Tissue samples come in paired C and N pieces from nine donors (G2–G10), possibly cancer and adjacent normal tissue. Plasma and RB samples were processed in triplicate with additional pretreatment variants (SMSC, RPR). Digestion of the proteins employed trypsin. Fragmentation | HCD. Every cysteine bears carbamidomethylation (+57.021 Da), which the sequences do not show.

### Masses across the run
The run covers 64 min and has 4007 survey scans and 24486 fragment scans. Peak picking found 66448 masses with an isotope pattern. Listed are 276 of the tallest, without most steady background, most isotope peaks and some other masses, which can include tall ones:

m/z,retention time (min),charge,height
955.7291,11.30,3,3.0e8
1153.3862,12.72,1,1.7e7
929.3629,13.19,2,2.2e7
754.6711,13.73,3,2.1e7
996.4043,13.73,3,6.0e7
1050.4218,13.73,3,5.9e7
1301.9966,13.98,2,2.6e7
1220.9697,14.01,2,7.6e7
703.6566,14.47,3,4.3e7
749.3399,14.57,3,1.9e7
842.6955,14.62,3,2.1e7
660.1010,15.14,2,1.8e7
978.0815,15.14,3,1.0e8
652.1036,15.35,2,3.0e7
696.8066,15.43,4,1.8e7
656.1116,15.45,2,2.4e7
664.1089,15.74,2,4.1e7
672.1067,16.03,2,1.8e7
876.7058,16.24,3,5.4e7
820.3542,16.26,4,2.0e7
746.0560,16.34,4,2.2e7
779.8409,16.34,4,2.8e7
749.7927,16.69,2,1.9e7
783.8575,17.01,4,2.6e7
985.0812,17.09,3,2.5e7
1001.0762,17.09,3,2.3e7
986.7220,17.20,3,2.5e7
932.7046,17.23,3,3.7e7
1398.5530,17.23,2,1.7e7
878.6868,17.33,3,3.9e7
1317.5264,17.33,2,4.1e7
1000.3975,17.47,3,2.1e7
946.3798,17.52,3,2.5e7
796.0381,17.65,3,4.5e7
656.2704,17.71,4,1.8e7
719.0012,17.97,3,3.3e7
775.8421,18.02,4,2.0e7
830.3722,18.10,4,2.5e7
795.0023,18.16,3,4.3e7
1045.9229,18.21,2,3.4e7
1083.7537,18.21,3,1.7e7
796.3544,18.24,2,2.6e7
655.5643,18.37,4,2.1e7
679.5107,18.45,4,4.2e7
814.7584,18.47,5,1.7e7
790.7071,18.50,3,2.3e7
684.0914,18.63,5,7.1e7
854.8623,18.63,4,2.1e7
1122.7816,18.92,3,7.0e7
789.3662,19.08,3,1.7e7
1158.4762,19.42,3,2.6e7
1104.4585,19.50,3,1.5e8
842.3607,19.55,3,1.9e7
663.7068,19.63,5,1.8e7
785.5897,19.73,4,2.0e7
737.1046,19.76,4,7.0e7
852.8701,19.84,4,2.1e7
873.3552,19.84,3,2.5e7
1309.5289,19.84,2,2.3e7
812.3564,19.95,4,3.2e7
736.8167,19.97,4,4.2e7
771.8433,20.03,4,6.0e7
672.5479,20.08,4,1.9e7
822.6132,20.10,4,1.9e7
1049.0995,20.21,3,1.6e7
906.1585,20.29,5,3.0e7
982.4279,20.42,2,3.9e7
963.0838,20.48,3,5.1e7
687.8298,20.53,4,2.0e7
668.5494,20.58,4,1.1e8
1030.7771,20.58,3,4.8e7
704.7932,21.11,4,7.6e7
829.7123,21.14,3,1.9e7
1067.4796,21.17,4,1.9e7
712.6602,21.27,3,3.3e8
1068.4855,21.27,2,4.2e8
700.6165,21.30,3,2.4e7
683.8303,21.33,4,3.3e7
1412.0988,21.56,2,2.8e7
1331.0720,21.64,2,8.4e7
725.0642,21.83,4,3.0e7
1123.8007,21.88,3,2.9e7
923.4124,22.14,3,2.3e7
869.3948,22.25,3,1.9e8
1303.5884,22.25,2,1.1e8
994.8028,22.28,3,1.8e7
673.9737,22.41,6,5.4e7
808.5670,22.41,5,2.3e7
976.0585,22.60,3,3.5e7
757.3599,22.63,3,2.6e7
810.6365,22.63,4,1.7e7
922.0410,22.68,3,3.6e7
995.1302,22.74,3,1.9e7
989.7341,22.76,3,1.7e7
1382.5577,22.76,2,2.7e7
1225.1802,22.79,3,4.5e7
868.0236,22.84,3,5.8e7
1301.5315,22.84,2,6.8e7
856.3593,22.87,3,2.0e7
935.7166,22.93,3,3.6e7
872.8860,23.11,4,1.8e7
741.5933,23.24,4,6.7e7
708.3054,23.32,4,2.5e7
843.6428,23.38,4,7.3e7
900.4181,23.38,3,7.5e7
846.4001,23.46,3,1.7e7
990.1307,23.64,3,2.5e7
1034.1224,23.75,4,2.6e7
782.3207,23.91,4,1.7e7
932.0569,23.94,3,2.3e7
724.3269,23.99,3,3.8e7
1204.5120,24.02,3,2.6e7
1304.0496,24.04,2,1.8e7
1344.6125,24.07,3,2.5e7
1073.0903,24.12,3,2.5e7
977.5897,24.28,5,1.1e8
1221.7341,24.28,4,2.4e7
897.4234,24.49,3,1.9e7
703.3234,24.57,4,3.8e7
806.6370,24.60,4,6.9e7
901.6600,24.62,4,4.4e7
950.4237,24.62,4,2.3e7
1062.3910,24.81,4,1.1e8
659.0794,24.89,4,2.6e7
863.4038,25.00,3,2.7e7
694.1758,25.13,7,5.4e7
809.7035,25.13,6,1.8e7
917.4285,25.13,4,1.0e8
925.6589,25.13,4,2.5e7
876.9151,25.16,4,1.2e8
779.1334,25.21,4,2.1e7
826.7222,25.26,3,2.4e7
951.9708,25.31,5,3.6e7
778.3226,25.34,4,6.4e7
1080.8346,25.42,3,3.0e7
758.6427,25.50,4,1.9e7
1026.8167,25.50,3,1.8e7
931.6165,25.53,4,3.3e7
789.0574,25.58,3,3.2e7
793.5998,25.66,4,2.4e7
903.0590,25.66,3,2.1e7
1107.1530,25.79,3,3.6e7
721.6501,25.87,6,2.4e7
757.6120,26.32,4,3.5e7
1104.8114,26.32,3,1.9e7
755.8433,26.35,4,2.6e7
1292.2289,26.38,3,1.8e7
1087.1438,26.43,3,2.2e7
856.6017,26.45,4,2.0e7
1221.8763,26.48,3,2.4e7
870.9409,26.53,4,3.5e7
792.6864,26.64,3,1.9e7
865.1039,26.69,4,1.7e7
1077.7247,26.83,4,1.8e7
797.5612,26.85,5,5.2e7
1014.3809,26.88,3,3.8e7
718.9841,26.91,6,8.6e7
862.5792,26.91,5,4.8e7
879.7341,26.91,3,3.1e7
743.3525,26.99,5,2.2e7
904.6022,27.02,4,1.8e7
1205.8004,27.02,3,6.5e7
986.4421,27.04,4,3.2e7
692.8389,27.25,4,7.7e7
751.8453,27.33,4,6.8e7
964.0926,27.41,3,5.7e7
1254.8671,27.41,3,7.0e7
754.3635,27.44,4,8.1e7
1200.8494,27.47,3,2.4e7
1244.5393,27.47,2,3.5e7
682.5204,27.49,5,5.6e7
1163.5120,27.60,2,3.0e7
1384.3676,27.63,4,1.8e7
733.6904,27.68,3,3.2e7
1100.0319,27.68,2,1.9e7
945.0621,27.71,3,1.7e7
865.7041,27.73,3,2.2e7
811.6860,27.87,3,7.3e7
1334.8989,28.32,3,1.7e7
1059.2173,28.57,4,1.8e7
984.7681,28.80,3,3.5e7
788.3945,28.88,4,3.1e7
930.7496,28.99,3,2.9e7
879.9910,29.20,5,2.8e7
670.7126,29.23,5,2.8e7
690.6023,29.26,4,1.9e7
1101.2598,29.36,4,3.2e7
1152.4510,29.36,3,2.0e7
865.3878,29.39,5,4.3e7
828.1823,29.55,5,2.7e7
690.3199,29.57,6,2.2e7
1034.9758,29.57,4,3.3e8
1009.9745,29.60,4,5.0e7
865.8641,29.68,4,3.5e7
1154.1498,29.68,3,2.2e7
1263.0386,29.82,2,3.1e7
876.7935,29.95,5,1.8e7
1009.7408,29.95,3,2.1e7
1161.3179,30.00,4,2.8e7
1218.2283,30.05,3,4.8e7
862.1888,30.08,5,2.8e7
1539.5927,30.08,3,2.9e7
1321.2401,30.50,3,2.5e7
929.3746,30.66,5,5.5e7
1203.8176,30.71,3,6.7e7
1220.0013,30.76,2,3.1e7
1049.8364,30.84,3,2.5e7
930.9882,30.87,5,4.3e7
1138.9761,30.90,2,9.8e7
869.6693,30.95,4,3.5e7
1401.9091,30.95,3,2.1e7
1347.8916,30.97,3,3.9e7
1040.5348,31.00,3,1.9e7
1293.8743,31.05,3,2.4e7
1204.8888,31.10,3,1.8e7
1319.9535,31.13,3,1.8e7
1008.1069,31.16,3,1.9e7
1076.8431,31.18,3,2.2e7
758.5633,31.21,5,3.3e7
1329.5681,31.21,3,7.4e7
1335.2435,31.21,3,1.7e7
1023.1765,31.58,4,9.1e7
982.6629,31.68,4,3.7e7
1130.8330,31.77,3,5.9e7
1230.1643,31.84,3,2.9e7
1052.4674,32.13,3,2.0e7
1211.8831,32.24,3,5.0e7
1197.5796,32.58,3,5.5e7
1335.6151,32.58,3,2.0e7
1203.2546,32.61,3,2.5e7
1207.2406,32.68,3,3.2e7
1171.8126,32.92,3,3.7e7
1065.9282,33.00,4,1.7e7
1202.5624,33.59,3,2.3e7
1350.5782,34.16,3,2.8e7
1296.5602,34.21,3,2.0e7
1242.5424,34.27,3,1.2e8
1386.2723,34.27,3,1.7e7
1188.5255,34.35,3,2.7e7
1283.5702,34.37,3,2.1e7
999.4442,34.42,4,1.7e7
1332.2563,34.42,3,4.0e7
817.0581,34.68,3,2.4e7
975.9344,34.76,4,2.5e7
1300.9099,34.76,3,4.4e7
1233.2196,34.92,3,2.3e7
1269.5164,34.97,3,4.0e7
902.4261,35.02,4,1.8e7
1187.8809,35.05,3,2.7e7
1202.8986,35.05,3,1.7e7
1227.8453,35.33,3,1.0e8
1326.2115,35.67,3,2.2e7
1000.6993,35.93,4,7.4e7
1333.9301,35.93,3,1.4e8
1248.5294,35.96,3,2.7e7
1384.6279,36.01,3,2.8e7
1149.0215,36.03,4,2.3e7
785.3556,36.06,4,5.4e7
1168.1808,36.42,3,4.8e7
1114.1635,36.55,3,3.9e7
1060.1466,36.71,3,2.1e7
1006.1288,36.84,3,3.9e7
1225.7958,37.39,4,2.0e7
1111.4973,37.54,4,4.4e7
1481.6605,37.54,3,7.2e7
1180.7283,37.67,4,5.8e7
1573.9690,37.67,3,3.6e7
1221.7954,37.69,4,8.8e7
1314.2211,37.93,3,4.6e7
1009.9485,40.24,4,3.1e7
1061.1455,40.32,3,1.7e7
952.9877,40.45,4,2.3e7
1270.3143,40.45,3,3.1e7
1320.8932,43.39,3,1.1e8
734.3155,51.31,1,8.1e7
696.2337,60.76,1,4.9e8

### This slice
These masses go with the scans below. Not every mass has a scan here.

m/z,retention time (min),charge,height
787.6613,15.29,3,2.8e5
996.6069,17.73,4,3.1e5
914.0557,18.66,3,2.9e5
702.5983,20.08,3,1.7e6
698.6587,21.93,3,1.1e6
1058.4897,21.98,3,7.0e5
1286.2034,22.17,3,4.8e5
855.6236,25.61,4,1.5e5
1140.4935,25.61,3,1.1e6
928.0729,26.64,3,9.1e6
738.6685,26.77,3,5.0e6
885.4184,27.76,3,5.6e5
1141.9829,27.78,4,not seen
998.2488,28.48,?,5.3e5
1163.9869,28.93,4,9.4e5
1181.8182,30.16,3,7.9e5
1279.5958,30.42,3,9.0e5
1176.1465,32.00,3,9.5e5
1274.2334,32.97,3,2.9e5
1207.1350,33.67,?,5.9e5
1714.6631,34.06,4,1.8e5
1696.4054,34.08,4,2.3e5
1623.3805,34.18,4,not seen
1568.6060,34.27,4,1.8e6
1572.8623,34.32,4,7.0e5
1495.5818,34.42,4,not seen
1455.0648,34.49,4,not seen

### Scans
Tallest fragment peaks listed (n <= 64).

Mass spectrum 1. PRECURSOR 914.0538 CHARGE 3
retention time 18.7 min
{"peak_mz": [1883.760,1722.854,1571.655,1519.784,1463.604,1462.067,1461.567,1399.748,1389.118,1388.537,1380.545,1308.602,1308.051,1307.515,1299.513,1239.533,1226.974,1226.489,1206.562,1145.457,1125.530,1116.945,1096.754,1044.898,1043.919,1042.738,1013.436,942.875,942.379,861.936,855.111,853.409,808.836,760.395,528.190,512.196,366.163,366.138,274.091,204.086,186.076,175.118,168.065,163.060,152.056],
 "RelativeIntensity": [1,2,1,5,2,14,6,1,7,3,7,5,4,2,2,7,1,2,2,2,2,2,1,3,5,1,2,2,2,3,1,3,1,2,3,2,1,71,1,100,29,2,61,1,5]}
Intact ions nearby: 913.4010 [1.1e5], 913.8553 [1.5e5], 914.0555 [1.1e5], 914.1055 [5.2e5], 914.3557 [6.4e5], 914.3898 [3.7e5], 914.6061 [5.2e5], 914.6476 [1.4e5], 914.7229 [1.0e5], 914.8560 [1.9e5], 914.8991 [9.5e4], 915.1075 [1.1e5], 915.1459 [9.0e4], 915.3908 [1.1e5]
Peak annotations: y1 (175.118), y7 (853.409), y8 (1013.436), y10 (1239.533), y16 (1883.760), y16^2 (942.379), b21^2 (1226.974), y16^2 isotope (942.875)
Interpretation: VCEPGWKGPNCSEPECPGNCHLR, strong, 90%

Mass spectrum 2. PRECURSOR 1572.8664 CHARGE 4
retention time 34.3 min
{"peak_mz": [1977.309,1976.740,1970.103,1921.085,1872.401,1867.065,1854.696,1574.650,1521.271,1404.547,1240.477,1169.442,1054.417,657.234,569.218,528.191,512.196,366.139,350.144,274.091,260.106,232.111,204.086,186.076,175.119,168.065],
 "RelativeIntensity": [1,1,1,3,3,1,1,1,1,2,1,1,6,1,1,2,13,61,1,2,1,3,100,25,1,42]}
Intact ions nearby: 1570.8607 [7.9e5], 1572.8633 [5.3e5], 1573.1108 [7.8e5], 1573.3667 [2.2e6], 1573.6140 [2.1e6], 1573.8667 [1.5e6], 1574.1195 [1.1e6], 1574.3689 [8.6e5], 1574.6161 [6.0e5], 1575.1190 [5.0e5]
Peak annotations: no ion series assigned
Interpretation: not identified

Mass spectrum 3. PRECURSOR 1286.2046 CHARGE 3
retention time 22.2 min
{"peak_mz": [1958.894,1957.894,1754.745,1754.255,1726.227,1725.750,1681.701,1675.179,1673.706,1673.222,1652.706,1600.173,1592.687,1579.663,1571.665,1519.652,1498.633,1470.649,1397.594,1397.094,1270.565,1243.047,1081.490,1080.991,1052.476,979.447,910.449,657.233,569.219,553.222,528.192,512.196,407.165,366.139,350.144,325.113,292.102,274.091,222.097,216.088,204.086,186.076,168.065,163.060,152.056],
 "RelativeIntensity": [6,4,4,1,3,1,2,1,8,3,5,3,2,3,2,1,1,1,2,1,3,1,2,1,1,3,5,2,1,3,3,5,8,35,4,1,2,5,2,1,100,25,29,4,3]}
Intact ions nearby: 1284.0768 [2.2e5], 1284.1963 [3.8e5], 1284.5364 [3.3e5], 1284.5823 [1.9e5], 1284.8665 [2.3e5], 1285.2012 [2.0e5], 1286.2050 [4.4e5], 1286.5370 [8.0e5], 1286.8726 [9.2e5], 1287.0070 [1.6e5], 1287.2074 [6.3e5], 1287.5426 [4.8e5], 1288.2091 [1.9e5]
Peak annotations: no ion series assigned
Interpretation: no peptide assigned

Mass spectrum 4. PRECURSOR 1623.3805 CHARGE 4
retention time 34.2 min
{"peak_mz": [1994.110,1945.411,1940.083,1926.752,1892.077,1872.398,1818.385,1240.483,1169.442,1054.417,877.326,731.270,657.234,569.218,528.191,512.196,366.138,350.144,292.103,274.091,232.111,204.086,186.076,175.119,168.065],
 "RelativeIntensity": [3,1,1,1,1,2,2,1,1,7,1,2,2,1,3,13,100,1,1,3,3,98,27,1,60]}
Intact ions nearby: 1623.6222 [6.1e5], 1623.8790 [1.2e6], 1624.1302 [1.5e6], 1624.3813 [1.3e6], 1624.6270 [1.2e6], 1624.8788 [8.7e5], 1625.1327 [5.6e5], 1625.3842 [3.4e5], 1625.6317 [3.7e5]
Peak annotations: no ion series assigned
Interpretation: not identified

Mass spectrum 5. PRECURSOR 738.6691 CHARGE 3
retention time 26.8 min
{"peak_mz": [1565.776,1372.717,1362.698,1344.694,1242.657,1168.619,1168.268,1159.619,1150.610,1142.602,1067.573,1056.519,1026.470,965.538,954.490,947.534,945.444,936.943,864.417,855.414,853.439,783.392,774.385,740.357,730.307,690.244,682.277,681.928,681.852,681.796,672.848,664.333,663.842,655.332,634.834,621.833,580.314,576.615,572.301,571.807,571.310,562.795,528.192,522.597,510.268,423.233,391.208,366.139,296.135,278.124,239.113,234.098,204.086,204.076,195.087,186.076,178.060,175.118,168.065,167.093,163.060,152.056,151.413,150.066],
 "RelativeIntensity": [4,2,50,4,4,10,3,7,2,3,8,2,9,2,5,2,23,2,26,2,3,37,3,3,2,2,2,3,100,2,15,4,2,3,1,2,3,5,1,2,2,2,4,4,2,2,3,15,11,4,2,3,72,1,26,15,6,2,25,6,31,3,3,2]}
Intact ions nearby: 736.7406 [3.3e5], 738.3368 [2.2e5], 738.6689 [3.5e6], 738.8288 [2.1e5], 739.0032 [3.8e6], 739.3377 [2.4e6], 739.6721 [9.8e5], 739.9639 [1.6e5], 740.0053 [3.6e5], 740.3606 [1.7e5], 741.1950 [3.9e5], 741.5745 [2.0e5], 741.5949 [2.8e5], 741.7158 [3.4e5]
Peak annotations: y1 (175.118), y3 (423.233), y8 (965.538), b2 (195.087), b3 (296.135), b5 (510.268), y8-18 (947.534), b3-18 (278.124), b4-18 (391.208), a2 (167.093), oxonium HexNAc-2H2O (168.065), oxonium HexNAc-H2O (186.076), oxonium HexNAc (204.086), oxonium HexHexNAc (366.139), Y2^3 (522.597), oxonium Hex2HexNAc (528.192), Y3^3 (576.615), Y0^2 (580.314), Y1^2 (681.852), Y2^2 (783.392), Y3^2 (864.417), Y4^2 (945.444), Y5^2 (1026.470), Y0 (1159.619), Y1 (1362.698), Y2 (1565.776), int HT (239.113)
Interpretation: GHTLTLN(HexNAc2Hex4)FTR, strong, 90%

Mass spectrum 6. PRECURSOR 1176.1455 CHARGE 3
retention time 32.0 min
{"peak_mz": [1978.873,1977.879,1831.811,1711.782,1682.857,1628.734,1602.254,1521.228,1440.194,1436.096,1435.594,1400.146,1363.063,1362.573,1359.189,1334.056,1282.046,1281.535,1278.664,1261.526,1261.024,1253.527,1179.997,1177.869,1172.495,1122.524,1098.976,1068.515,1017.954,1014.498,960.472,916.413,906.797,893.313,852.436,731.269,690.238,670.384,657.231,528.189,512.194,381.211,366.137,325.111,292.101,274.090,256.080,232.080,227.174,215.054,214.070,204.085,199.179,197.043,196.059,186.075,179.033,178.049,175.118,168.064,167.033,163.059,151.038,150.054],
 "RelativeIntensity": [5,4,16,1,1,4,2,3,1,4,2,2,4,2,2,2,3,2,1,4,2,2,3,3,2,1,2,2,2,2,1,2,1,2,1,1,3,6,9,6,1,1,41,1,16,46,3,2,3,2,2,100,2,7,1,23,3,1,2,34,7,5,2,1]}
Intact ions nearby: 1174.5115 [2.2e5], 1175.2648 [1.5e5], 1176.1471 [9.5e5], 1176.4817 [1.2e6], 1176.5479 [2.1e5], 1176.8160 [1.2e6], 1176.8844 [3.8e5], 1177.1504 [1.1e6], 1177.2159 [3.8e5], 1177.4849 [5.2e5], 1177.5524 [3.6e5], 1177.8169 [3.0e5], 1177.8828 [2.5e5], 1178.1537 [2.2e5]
Peak annotations: no ion series assigned
Interpretation: no peptide assigned

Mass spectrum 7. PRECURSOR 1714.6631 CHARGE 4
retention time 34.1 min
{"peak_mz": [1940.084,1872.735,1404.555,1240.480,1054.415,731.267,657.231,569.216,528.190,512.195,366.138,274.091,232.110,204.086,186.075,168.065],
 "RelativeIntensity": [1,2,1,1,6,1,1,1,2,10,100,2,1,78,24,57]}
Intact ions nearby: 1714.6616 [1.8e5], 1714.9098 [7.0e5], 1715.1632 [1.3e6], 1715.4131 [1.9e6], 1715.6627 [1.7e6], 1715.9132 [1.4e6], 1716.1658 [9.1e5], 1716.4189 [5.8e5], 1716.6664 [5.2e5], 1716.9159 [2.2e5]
Peak annotations: no ion series assigned
Interpretation: no reliable match

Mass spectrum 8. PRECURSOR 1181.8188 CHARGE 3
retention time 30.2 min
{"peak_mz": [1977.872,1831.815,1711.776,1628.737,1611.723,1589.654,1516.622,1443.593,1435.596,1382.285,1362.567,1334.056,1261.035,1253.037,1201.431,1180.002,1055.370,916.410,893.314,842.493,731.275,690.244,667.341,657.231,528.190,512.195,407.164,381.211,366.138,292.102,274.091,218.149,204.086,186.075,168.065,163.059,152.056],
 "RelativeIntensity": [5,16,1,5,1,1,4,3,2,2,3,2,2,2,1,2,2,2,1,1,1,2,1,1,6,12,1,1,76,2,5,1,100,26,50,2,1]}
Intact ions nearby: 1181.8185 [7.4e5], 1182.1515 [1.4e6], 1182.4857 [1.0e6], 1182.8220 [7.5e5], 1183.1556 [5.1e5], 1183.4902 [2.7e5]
Peak annotations: y2 (218.149), y3 (381.211), y6 (667.341), oxonium HexNAc-2H2O (168.065), oxonium HexNAc-H2O (186.075), oxonium HexNAc (204.086), oxonium HexHexNAc (366.138), oxonium HexHexNAcFuc (512.195), oxonium Hex2HexNAc (528.190), Y1^2 (916.410), Y4^2 (1180.002), Y5^2 (1261.035), Y0 (1628.737), Y1 (1831.815), Y1+Fuc (1977.872)
Interpretation: VDLEDFENNTAYAK with an N-glycan of about 1915 Da, composition not settled, strong, 90%

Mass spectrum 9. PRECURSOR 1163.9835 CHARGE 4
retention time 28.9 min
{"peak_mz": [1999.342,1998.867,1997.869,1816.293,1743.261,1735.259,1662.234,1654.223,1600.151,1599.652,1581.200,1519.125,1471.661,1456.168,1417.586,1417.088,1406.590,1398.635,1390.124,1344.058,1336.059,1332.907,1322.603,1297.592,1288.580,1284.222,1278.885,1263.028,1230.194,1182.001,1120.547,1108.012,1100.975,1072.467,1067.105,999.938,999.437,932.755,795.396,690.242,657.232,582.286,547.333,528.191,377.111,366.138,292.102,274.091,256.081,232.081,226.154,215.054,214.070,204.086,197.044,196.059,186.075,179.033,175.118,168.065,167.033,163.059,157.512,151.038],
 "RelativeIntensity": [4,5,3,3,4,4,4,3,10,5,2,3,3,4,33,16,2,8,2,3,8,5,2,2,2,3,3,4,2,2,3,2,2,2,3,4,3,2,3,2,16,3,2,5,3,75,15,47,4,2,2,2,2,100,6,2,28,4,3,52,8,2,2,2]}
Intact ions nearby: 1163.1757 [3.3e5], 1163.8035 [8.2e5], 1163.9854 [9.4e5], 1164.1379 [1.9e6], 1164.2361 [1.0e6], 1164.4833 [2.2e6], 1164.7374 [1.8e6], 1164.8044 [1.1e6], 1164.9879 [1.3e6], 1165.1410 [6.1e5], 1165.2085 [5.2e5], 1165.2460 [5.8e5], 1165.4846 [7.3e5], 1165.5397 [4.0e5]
Peak annotations: no ion series assigned
Interpretation: unknown

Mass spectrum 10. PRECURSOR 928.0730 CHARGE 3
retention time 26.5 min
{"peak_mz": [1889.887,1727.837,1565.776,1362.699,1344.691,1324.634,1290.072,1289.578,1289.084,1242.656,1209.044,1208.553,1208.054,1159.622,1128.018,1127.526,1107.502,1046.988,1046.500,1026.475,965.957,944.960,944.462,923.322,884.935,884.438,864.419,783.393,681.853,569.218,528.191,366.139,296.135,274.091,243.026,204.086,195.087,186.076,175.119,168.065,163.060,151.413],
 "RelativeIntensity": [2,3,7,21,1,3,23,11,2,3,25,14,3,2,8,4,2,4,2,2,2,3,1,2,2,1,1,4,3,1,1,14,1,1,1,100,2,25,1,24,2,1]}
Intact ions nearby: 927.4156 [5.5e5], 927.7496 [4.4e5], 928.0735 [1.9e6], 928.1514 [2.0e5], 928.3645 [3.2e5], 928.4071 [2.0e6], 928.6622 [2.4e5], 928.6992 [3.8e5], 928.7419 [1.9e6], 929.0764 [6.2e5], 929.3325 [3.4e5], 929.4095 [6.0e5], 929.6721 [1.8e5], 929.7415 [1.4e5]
Peak annotations: y1 (175.119), b2 (195.087), b3 (296.135), oxonium HexNAc-2H2O (168.065), oxonium HexNAc-H2O (186.076), oxonium HexNAc (204.086), oxonium HexHexNAc (366.139), oxonium Hex2HexNAc (528.191), Y1^2 (681.853), Y2^2 (783.393), Y3^2 (864.419), Y5^2 (1026.475), Y0 (1159.622), Y1 (1362.699), Y2 (1565.776), Y3 (1727.837), Y4 (1889.887)
Interpretation: GHTLTLN(HexNAc4Hex5)FTR, strong, 90%

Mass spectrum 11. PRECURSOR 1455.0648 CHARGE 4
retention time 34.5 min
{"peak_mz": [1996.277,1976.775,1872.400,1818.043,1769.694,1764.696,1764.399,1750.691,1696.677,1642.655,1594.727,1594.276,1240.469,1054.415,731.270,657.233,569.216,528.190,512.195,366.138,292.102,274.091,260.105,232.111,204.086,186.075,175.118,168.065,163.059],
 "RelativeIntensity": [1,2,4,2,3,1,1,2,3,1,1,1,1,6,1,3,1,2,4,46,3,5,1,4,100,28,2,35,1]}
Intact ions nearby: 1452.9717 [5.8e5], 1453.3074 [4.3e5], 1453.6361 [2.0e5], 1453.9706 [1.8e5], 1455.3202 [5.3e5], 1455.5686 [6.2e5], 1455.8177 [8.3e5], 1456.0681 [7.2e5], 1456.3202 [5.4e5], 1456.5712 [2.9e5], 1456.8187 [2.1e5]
Peak annotations: no ion series assigned
Interpretation: no reliable match

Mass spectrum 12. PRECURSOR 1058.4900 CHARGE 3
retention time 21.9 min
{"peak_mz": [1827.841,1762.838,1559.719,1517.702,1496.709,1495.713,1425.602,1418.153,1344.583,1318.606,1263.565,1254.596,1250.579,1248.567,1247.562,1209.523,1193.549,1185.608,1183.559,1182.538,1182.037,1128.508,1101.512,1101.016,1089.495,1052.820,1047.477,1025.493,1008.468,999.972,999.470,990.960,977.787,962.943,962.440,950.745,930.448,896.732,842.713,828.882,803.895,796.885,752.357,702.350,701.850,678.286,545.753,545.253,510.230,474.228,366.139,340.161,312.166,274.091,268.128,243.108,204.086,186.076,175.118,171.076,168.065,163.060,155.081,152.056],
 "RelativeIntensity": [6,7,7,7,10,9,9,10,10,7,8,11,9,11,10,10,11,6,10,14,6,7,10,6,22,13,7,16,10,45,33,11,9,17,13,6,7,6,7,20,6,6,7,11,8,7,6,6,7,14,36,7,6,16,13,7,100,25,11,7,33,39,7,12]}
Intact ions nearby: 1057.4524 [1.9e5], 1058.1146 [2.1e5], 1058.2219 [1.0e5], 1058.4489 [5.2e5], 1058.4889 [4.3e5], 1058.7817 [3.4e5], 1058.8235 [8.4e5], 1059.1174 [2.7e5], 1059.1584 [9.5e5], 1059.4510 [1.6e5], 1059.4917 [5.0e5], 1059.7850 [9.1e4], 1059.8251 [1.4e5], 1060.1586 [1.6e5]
Peak annotations: y1 (175.118), y4 (474.228), y6 (678.286), y10 (1089.495), y10^2 (545.253), y12 (1247.562), y13 (1318.606), y16 (1559.719), y17^2 (828.882), y20^2 (962.440), y21^2 (990.960), b4 (243.108), b5 (340.161), b7 (510.230), b15 (1193.549), b16 (1250.579), b19 (1517.702), y10-64 (1025.493), y12-64 (1183.559), y13-64 (1254.596), y16-64 (1495.713), y17-64^2 (796.885), y19-64 (1762.838), y20-64^2 (930.448), a5 (312.166), prec-17^3 (1052.820), int GPP(ox) (268.128), y10^2 isotope (545.753), y20^2 isotope (962.943), y12 isotope (1248.567), y16-64 isotope (1496.709)
Interpretation: GGAGPP(ox)GP(ox)EGGKGAAGPP(ox)GPP(ox)GAAGTP(ox)GLQGM(ox)P(ox)GER, very weak, 35%

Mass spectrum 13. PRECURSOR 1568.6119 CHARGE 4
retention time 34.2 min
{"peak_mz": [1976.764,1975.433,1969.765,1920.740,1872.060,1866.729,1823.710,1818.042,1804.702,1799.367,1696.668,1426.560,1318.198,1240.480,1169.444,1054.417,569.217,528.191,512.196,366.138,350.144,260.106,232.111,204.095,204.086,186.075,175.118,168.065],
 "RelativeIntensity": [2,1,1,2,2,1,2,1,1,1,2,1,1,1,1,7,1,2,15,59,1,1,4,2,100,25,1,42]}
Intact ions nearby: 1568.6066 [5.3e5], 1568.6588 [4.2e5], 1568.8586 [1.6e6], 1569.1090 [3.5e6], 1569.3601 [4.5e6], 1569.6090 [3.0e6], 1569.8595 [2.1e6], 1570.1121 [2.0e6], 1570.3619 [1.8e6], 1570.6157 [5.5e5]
Peak annotations: no ion series assigned
Interpretation: not identified

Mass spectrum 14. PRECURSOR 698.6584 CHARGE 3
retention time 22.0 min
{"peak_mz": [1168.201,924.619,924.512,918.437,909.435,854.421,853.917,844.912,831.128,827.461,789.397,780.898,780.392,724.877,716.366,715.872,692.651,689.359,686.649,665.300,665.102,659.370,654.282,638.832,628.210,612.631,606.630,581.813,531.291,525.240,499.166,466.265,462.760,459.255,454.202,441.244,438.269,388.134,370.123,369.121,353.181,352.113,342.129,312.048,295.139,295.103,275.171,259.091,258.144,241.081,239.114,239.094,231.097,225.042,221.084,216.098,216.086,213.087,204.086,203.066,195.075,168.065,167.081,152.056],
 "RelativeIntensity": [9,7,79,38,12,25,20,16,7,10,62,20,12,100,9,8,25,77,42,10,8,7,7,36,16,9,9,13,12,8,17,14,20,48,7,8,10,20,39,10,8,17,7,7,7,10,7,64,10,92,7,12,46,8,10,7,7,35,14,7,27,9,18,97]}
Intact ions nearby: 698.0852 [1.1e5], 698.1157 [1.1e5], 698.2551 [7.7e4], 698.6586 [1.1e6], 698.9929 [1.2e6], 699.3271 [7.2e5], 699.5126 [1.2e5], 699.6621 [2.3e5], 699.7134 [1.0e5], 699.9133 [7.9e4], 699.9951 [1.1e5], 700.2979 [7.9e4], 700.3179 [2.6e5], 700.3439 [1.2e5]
Peak annotations: y2 (275.171), y4 (459.255), y6 (659.370), y8 (827.461), y9 (924.512), y9^2 (462.760), y10^2 (531.291), y11^2 (581.813), y12^2 (638.832), y13^2 (689.359), y14^2 (724.877), y15^2 (789.397), y16^2 (853.917), y17^2 (918.437), y17^3 (612.631), b2 (259.091), b3 (388.134), y2-17 (258.144), y4-18 (441.244), y14-18^2 (715.872), y14-17^2 (716.366), y15-18^2 (780.392), y16-18^2 (844.912), y17-18^2 (909.435), b2-18 (241.081), b3-18 (370.123), b4-18 (499.166), b5-18 (628.210), a2 (231.097), prec-18^3 (692.651), int TN (216.098), int TH (239.114), int PPAS (353.181), int TNTH (454.202), int PPASL (466.265), y15-18^2 isotope (780.898), y16^2 isotope (854.421)
Interpretation: EEEEEATNTHPPASLPSQK, very strong, 99%

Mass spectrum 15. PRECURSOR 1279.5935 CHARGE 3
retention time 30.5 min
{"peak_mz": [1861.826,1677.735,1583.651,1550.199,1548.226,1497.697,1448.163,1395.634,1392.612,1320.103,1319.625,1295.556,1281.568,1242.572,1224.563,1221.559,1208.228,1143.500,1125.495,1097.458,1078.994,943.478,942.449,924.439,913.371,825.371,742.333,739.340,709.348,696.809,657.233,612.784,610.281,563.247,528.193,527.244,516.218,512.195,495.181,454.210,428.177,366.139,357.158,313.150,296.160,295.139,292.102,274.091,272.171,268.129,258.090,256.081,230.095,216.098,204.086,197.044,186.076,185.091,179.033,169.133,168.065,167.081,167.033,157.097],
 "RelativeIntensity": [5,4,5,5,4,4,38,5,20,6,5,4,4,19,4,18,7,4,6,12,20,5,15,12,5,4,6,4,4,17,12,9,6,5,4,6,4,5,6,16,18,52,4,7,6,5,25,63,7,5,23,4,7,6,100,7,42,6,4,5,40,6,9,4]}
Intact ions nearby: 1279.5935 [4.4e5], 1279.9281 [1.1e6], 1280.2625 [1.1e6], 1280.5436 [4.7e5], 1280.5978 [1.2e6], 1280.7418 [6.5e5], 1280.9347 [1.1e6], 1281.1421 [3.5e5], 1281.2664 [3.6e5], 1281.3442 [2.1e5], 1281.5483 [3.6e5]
Peak annotations: y2 (272.171), y7 (913.371), y9 (1097.458), y11 (1295.556), y12 (1392.612), y12^2 (696.809), y15 (1677.735), y17 (1861.826), y20^2 (1078.994), y23^2 (1221.559), y25^2 (1319.625), y27^2 (1448.163), y28^2 (1497.697), y29^2 (1548.226), b2 (216.098), b3 (313.150), b7 (742.333), b9 (942.449), b3-18 (295.139), b8-18 (825.371), b9-18 (924.439), int TPP (296.160), int VPC (357.158), int PSQD (428.177), int VPCP (454.210), int PSQDV (527.244)
Interpretation: TNPSQDVTVPCPVPSTPPTPSPSTPPTPSPSCCHPR, strong, 90%

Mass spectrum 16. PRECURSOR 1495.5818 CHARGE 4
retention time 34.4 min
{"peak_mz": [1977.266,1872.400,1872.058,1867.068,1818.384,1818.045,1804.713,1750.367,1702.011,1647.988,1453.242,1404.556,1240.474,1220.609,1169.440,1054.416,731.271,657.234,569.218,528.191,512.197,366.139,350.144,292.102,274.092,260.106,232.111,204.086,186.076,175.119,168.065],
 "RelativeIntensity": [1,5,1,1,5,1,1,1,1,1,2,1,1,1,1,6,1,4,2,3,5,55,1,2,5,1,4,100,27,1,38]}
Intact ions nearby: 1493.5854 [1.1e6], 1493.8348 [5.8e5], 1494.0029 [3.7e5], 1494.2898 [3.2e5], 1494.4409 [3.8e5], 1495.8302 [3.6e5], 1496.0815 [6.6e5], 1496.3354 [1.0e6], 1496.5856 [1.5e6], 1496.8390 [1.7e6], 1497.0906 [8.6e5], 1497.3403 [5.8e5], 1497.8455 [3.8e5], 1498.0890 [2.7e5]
Peak annotations: no ion series assigned
Interpretation: no confident match

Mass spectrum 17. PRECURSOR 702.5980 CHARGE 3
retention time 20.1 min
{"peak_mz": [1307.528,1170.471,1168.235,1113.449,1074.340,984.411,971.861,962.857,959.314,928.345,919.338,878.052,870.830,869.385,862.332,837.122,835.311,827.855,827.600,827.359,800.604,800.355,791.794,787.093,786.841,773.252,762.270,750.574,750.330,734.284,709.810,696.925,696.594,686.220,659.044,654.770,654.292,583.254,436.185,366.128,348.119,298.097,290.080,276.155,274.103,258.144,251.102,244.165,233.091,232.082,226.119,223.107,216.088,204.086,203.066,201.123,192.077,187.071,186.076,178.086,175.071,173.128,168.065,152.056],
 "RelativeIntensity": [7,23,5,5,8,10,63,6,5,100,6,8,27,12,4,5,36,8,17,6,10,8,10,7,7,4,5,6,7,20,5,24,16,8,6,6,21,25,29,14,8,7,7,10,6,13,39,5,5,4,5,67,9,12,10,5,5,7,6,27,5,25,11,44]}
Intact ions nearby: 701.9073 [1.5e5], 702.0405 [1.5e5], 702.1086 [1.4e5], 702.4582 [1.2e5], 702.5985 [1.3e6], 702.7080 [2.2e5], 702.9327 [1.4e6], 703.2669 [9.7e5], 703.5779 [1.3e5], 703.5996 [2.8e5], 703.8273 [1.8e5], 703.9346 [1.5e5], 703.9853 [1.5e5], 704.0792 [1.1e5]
Peak annotations: y2 (276.155), y3 (436.185), y4 (583.254), y5 (654.292), y7 (869.385), y8 (984.411), y9 (1113.449), y10 (1170.471), y11 (1307.528), y12^2 (734.284), y13^2 (791.794), y14^2 (835.311), y15^2 (870.830), y16^2 (928.345), y17^2 (971.861), b2 (251.102), b3 (366.128), b14^2 (762.270), y2-18 (258.144), y16-18^2 (919.338), y17-18^2 (962.857), b2-18 (233.091), b3-18 (348.119), a2 (223.107), prec-18^3 (696.594), prec-17^3 (696.925), int SD-28 (175.071), int DA (187.071), int SD (203.066), int SDA (274.103), int CE (290.080), int CH (298.097)
Interpretation: YSDASDCHGEDSQAFCEK, very strong, 99%

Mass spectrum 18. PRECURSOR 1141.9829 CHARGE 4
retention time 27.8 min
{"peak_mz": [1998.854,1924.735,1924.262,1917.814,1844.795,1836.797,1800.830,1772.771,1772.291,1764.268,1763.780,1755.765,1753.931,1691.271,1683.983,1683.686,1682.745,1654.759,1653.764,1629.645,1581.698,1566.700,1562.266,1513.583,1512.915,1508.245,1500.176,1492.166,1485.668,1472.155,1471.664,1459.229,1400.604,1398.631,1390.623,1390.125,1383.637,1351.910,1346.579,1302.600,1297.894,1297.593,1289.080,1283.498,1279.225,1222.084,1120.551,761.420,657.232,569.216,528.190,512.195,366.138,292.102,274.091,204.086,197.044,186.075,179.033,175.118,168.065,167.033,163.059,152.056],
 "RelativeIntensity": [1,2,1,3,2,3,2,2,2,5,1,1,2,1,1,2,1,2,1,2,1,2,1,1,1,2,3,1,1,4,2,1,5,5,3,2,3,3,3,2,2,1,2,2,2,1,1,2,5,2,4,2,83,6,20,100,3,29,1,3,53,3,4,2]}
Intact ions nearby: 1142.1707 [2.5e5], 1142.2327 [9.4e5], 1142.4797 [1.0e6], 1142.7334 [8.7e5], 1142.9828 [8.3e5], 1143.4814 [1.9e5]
Peak annotations: no ion series assigned
Interpretation: unidentified

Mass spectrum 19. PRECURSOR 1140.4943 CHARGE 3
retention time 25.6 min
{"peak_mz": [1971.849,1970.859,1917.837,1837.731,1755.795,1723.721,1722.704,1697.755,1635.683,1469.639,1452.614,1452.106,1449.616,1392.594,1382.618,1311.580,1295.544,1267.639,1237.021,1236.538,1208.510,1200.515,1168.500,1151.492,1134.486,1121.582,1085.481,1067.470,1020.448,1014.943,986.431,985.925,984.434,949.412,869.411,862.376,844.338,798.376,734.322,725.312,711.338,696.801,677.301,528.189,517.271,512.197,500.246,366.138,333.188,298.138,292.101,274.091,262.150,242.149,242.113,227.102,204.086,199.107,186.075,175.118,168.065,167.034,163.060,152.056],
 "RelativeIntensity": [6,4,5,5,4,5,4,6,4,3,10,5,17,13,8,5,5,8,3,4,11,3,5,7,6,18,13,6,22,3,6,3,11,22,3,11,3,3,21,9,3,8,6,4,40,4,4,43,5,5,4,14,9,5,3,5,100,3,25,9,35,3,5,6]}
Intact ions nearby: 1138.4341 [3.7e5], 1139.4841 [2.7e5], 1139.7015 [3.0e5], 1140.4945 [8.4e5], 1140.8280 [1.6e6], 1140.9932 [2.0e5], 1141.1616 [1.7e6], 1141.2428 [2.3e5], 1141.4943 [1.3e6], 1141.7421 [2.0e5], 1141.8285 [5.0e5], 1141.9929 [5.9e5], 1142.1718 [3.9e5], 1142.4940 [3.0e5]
Peak annotations: y1 (175.118), y2 (262.150), y3 (333.188), y5 (517.271), y6 (677.301), y7 (734.322), y8 (862.376), y9 (949.412), y10 (1020.448), y11 (1151.492), y12 (1208.510), y13 (1295.544), y14 (1392.594), y14^2 (696.801), y15 (1449.616), y15^2 (725.312), y17 (1635.683), y18 (1722.704), y19 (1837.731), b2 (242.149), b7 (711.338), b8 (798.376), b9 (869.411), b10 (984.434), b11 (1085.481), b13 (1311.580), b14 (1382.618), b15 (1469.639), b17 (1697.755), b20 (1970.859), b20^2 (985.925), b25^2 (1200.515), b30^2 (1452.106), y5-17 (500.246), b11-18 (1067.470), b15-17 (1452.614), prec-18^3 (1134.486), int TP (199.107), int PE (227.102), int GPS (242.113), int PEA (298.138), b20^2 isotope (986.431), y18 isotope (1723.721), b20 isotope (1971.849)
Interpretation: LQGTSSHSADTPEASLDSGEGPSGMASQGCPSASR, very strong, 99%

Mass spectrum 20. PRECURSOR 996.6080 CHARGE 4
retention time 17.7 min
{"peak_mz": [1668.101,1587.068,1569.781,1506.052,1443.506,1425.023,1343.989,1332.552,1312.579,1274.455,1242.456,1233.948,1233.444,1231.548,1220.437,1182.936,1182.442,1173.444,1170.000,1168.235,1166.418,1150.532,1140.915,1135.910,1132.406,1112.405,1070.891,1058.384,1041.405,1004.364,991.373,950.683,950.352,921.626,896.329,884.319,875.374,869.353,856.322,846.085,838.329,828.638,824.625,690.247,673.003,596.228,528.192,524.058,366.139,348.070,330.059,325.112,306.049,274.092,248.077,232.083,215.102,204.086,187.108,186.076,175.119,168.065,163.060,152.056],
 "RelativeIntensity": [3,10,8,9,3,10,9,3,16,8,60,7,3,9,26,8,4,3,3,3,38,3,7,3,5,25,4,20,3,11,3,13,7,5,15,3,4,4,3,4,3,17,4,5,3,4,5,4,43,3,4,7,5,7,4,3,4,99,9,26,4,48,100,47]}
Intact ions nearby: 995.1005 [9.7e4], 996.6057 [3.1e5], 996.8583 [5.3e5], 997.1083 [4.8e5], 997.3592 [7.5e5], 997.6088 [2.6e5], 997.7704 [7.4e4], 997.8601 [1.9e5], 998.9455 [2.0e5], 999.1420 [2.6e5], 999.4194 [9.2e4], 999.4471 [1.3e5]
Peak annotations: y1 (175.119), y4 (596.228), y6 (838.329), b2 (215.102), b8 (884.319), b12 (1443.506), a2 (187.108), a8 (856.322), oxonium HexNAc-2H2O (168.065), oxonium HexNAc-H2O (186.076), oxonium HexNAc (204.086), oxonium HexHexNAc (366.139), oxonium Hex2HexNAc (528.192), Y1^3 (828.638), Y2^3 (896.329), Y3^3 (950.352), Y4^3 (1004.364), Y5^3 (1058.384), Y0^2 (1140.915), Y1^2 (1242.456), Y2^2 (1343.989), Y3^2 (1425.023), Y4^2 (1506.052), Y5^2 (1587.068), Y3^3 isotope (950.683)
Interpretation: DVECGEGHFCHDN(HexNAc2Hex8)QTCCR, strong, 90%

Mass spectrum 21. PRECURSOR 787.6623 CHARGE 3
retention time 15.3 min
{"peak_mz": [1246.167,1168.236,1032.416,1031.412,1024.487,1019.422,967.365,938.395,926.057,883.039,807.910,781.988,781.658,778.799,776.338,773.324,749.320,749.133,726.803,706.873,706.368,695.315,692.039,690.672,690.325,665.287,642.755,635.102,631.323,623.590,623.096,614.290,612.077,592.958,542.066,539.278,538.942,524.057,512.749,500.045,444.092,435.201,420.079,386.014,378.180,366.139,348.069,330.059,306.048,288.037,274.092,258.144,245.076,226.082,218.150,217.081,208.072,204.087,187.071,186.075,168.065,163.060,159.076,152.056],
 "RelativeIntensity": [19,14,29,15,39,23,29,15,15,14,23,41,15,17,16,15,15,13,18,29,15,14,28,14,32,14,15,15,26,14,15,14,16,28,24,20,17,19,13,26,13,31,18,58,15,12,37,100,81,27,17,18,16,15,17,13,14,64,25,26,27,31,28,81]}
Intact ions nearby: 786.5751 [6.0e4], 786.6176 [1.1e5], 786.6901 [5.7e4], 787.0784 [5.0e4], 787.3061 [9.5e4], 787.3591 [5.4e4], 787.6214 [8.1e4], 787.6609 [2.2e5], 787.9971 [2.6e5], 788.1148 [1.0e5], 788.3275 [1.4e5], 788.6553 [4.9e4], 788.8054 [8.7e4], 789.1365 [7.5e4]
Peak annotations: y11^2 (665.287), y17^2 (967.365), y18^2 (1031.412), y20^3 (749.320), b2 (187.071), b7 (773.324), b10 (1032.416), b12^2 (642.755), y2-17 (258.144), a2 (159.076), prec-18^3 (781.658), prec-17^3 (781.988)
Interpretation: DALKDDDSGDHDQNEENSTQK, moderate, 80%

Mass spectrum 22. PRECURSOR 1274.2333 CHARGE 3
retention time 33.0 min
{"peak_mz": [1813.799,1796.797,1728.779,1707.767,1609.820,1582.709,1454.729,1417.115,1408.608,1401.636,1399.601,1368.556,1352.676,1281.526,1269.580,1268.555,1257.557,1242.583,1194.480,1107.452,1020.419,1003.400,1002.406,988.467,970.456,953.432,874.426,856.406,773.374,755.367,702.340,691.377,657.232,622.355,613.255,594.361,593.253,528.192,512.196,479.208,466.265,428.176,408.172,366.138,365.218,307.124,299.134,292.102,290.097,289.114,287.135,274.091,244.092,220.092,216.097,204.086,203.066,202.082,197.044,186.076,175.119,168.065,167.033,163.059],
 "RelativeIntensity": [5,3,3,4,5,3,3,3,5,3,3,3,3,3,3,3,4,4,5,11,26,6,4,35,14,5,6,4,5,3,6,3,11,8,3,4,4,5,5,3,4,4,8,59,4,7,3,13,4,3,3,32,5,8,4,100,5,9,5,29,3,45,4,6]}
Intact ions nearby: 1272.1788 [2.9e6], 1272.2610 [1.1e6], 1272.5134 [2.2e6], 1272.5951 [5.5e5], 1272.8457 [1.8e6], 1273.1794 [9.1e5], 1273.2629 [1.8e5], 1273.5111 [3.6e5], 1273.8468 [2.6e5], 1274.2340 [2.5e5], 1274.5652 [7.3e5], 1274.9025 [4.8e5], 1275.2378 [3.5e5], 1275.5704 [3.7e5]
Peak annotations: y2 (220.092), y3 (307.124), y4 (408.172), y5 (479.208), y6 (593.253), y10 (1020.419), y11 (1107.452), y12 (1194.480), y13 (1281.526), y14 (1368.556), b7 (702.340), b8 (773.374), b9 (874.426), b10 (988.467), b14 (1352.676), b17 (1609.820), y2-18 (202.082), y2-17 (203.066), y3-18 (289.114), y3-17 (290.097), y10-18 (1002.406), y10-17 (1003.400), b8-18 (755.367), b9-18 (856.406), b10-18 (970.456), prec-17^3 (1268.555), int TGQ (287.135), int PSN (299.134), int PPGL (365.218), int PSNE (428.176), int PPGLT (466.265), int PSNENA (613.255)
Interpretation: SLTGQNTATNPPGLTGVSFSSSSSSSSSSSPSNENATSNS, strong, 90%

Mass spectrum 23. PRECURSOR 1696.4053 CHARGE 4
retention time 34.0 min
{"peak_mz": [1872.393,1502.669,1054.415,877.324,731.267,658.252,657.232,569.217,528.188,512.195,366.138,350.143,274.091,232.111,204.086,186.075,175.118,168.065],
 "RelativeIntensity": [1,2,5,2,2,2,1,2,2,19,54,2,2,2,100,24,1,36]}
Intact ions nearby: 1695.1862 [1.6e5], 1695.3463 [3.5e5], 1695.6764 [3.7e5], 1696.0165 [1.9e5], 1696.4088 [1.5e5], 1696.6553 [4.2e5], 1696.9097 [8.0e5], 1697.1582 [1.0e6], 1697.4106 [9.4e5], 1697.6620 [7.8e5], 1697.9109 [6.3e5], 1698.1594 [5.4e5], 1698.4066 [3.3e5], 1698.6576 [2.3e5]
Peak annotations: no ion series assigned
Interpretation: no confident match

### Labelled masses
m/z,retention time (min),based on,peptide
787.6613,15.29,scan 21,DALKDDDSGDHDQNEENSTQK (uncertain)
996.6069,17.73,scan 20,DVECGEGHFCHDN(HexNAc2Hex8)QTCCR
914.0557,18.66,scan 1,VCEPGWKGPNCSEPECPGNCHLR
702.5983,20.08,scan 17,YSDASDCHGEDSQAFCEK
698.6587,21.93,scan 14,EEEEEATNTHPPASLPSQK
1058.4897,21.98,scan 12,GGAGPP(ox)GP(ox)EGGKGAAGPP(ox)GPP(ox)GAAGTP(ox)GLQGM(ox)P(ox)GER (only a guess)
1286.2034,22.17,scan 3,unknown
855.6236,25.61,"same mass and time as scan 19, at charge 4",LQGTSSHSADTPEASLDSGEGPSGMASQGCPSASR
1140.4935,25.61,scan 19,LQGTSSHSADTPEASLDSGEGPSGMASQGCPSASR
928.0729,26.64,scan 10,GHTLTLN(HexNAc4Hex5)FTR
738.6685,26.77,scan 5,GHTLTLN(HexNAc2Hex4)FTR
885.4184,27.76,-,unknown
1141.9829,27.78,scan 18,unknown
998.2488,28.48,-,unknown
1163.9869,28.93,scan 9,unknown
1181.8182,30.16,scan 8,"VDLEDFENNTAYAK with an N-glycan of about 1915 Da, composition not settled"
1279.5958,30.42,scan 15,TNPSQDVTVPCPVPSTPPTPSPSTPPTPSPSCCHPR
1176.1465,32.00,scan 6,unknown
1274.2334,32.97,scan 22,SLTGQNTATNPPGLTGVSFSSSSSSSSSSSPSNENATSNS
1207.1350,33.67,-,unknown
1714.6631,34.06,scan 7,unknown
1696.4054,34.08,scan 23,unknown
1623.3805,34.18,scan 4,unknown
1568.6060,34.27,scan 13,unknown
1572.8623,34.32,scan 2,unknown
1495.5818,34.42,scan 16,unknown
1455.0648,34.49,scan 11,unknown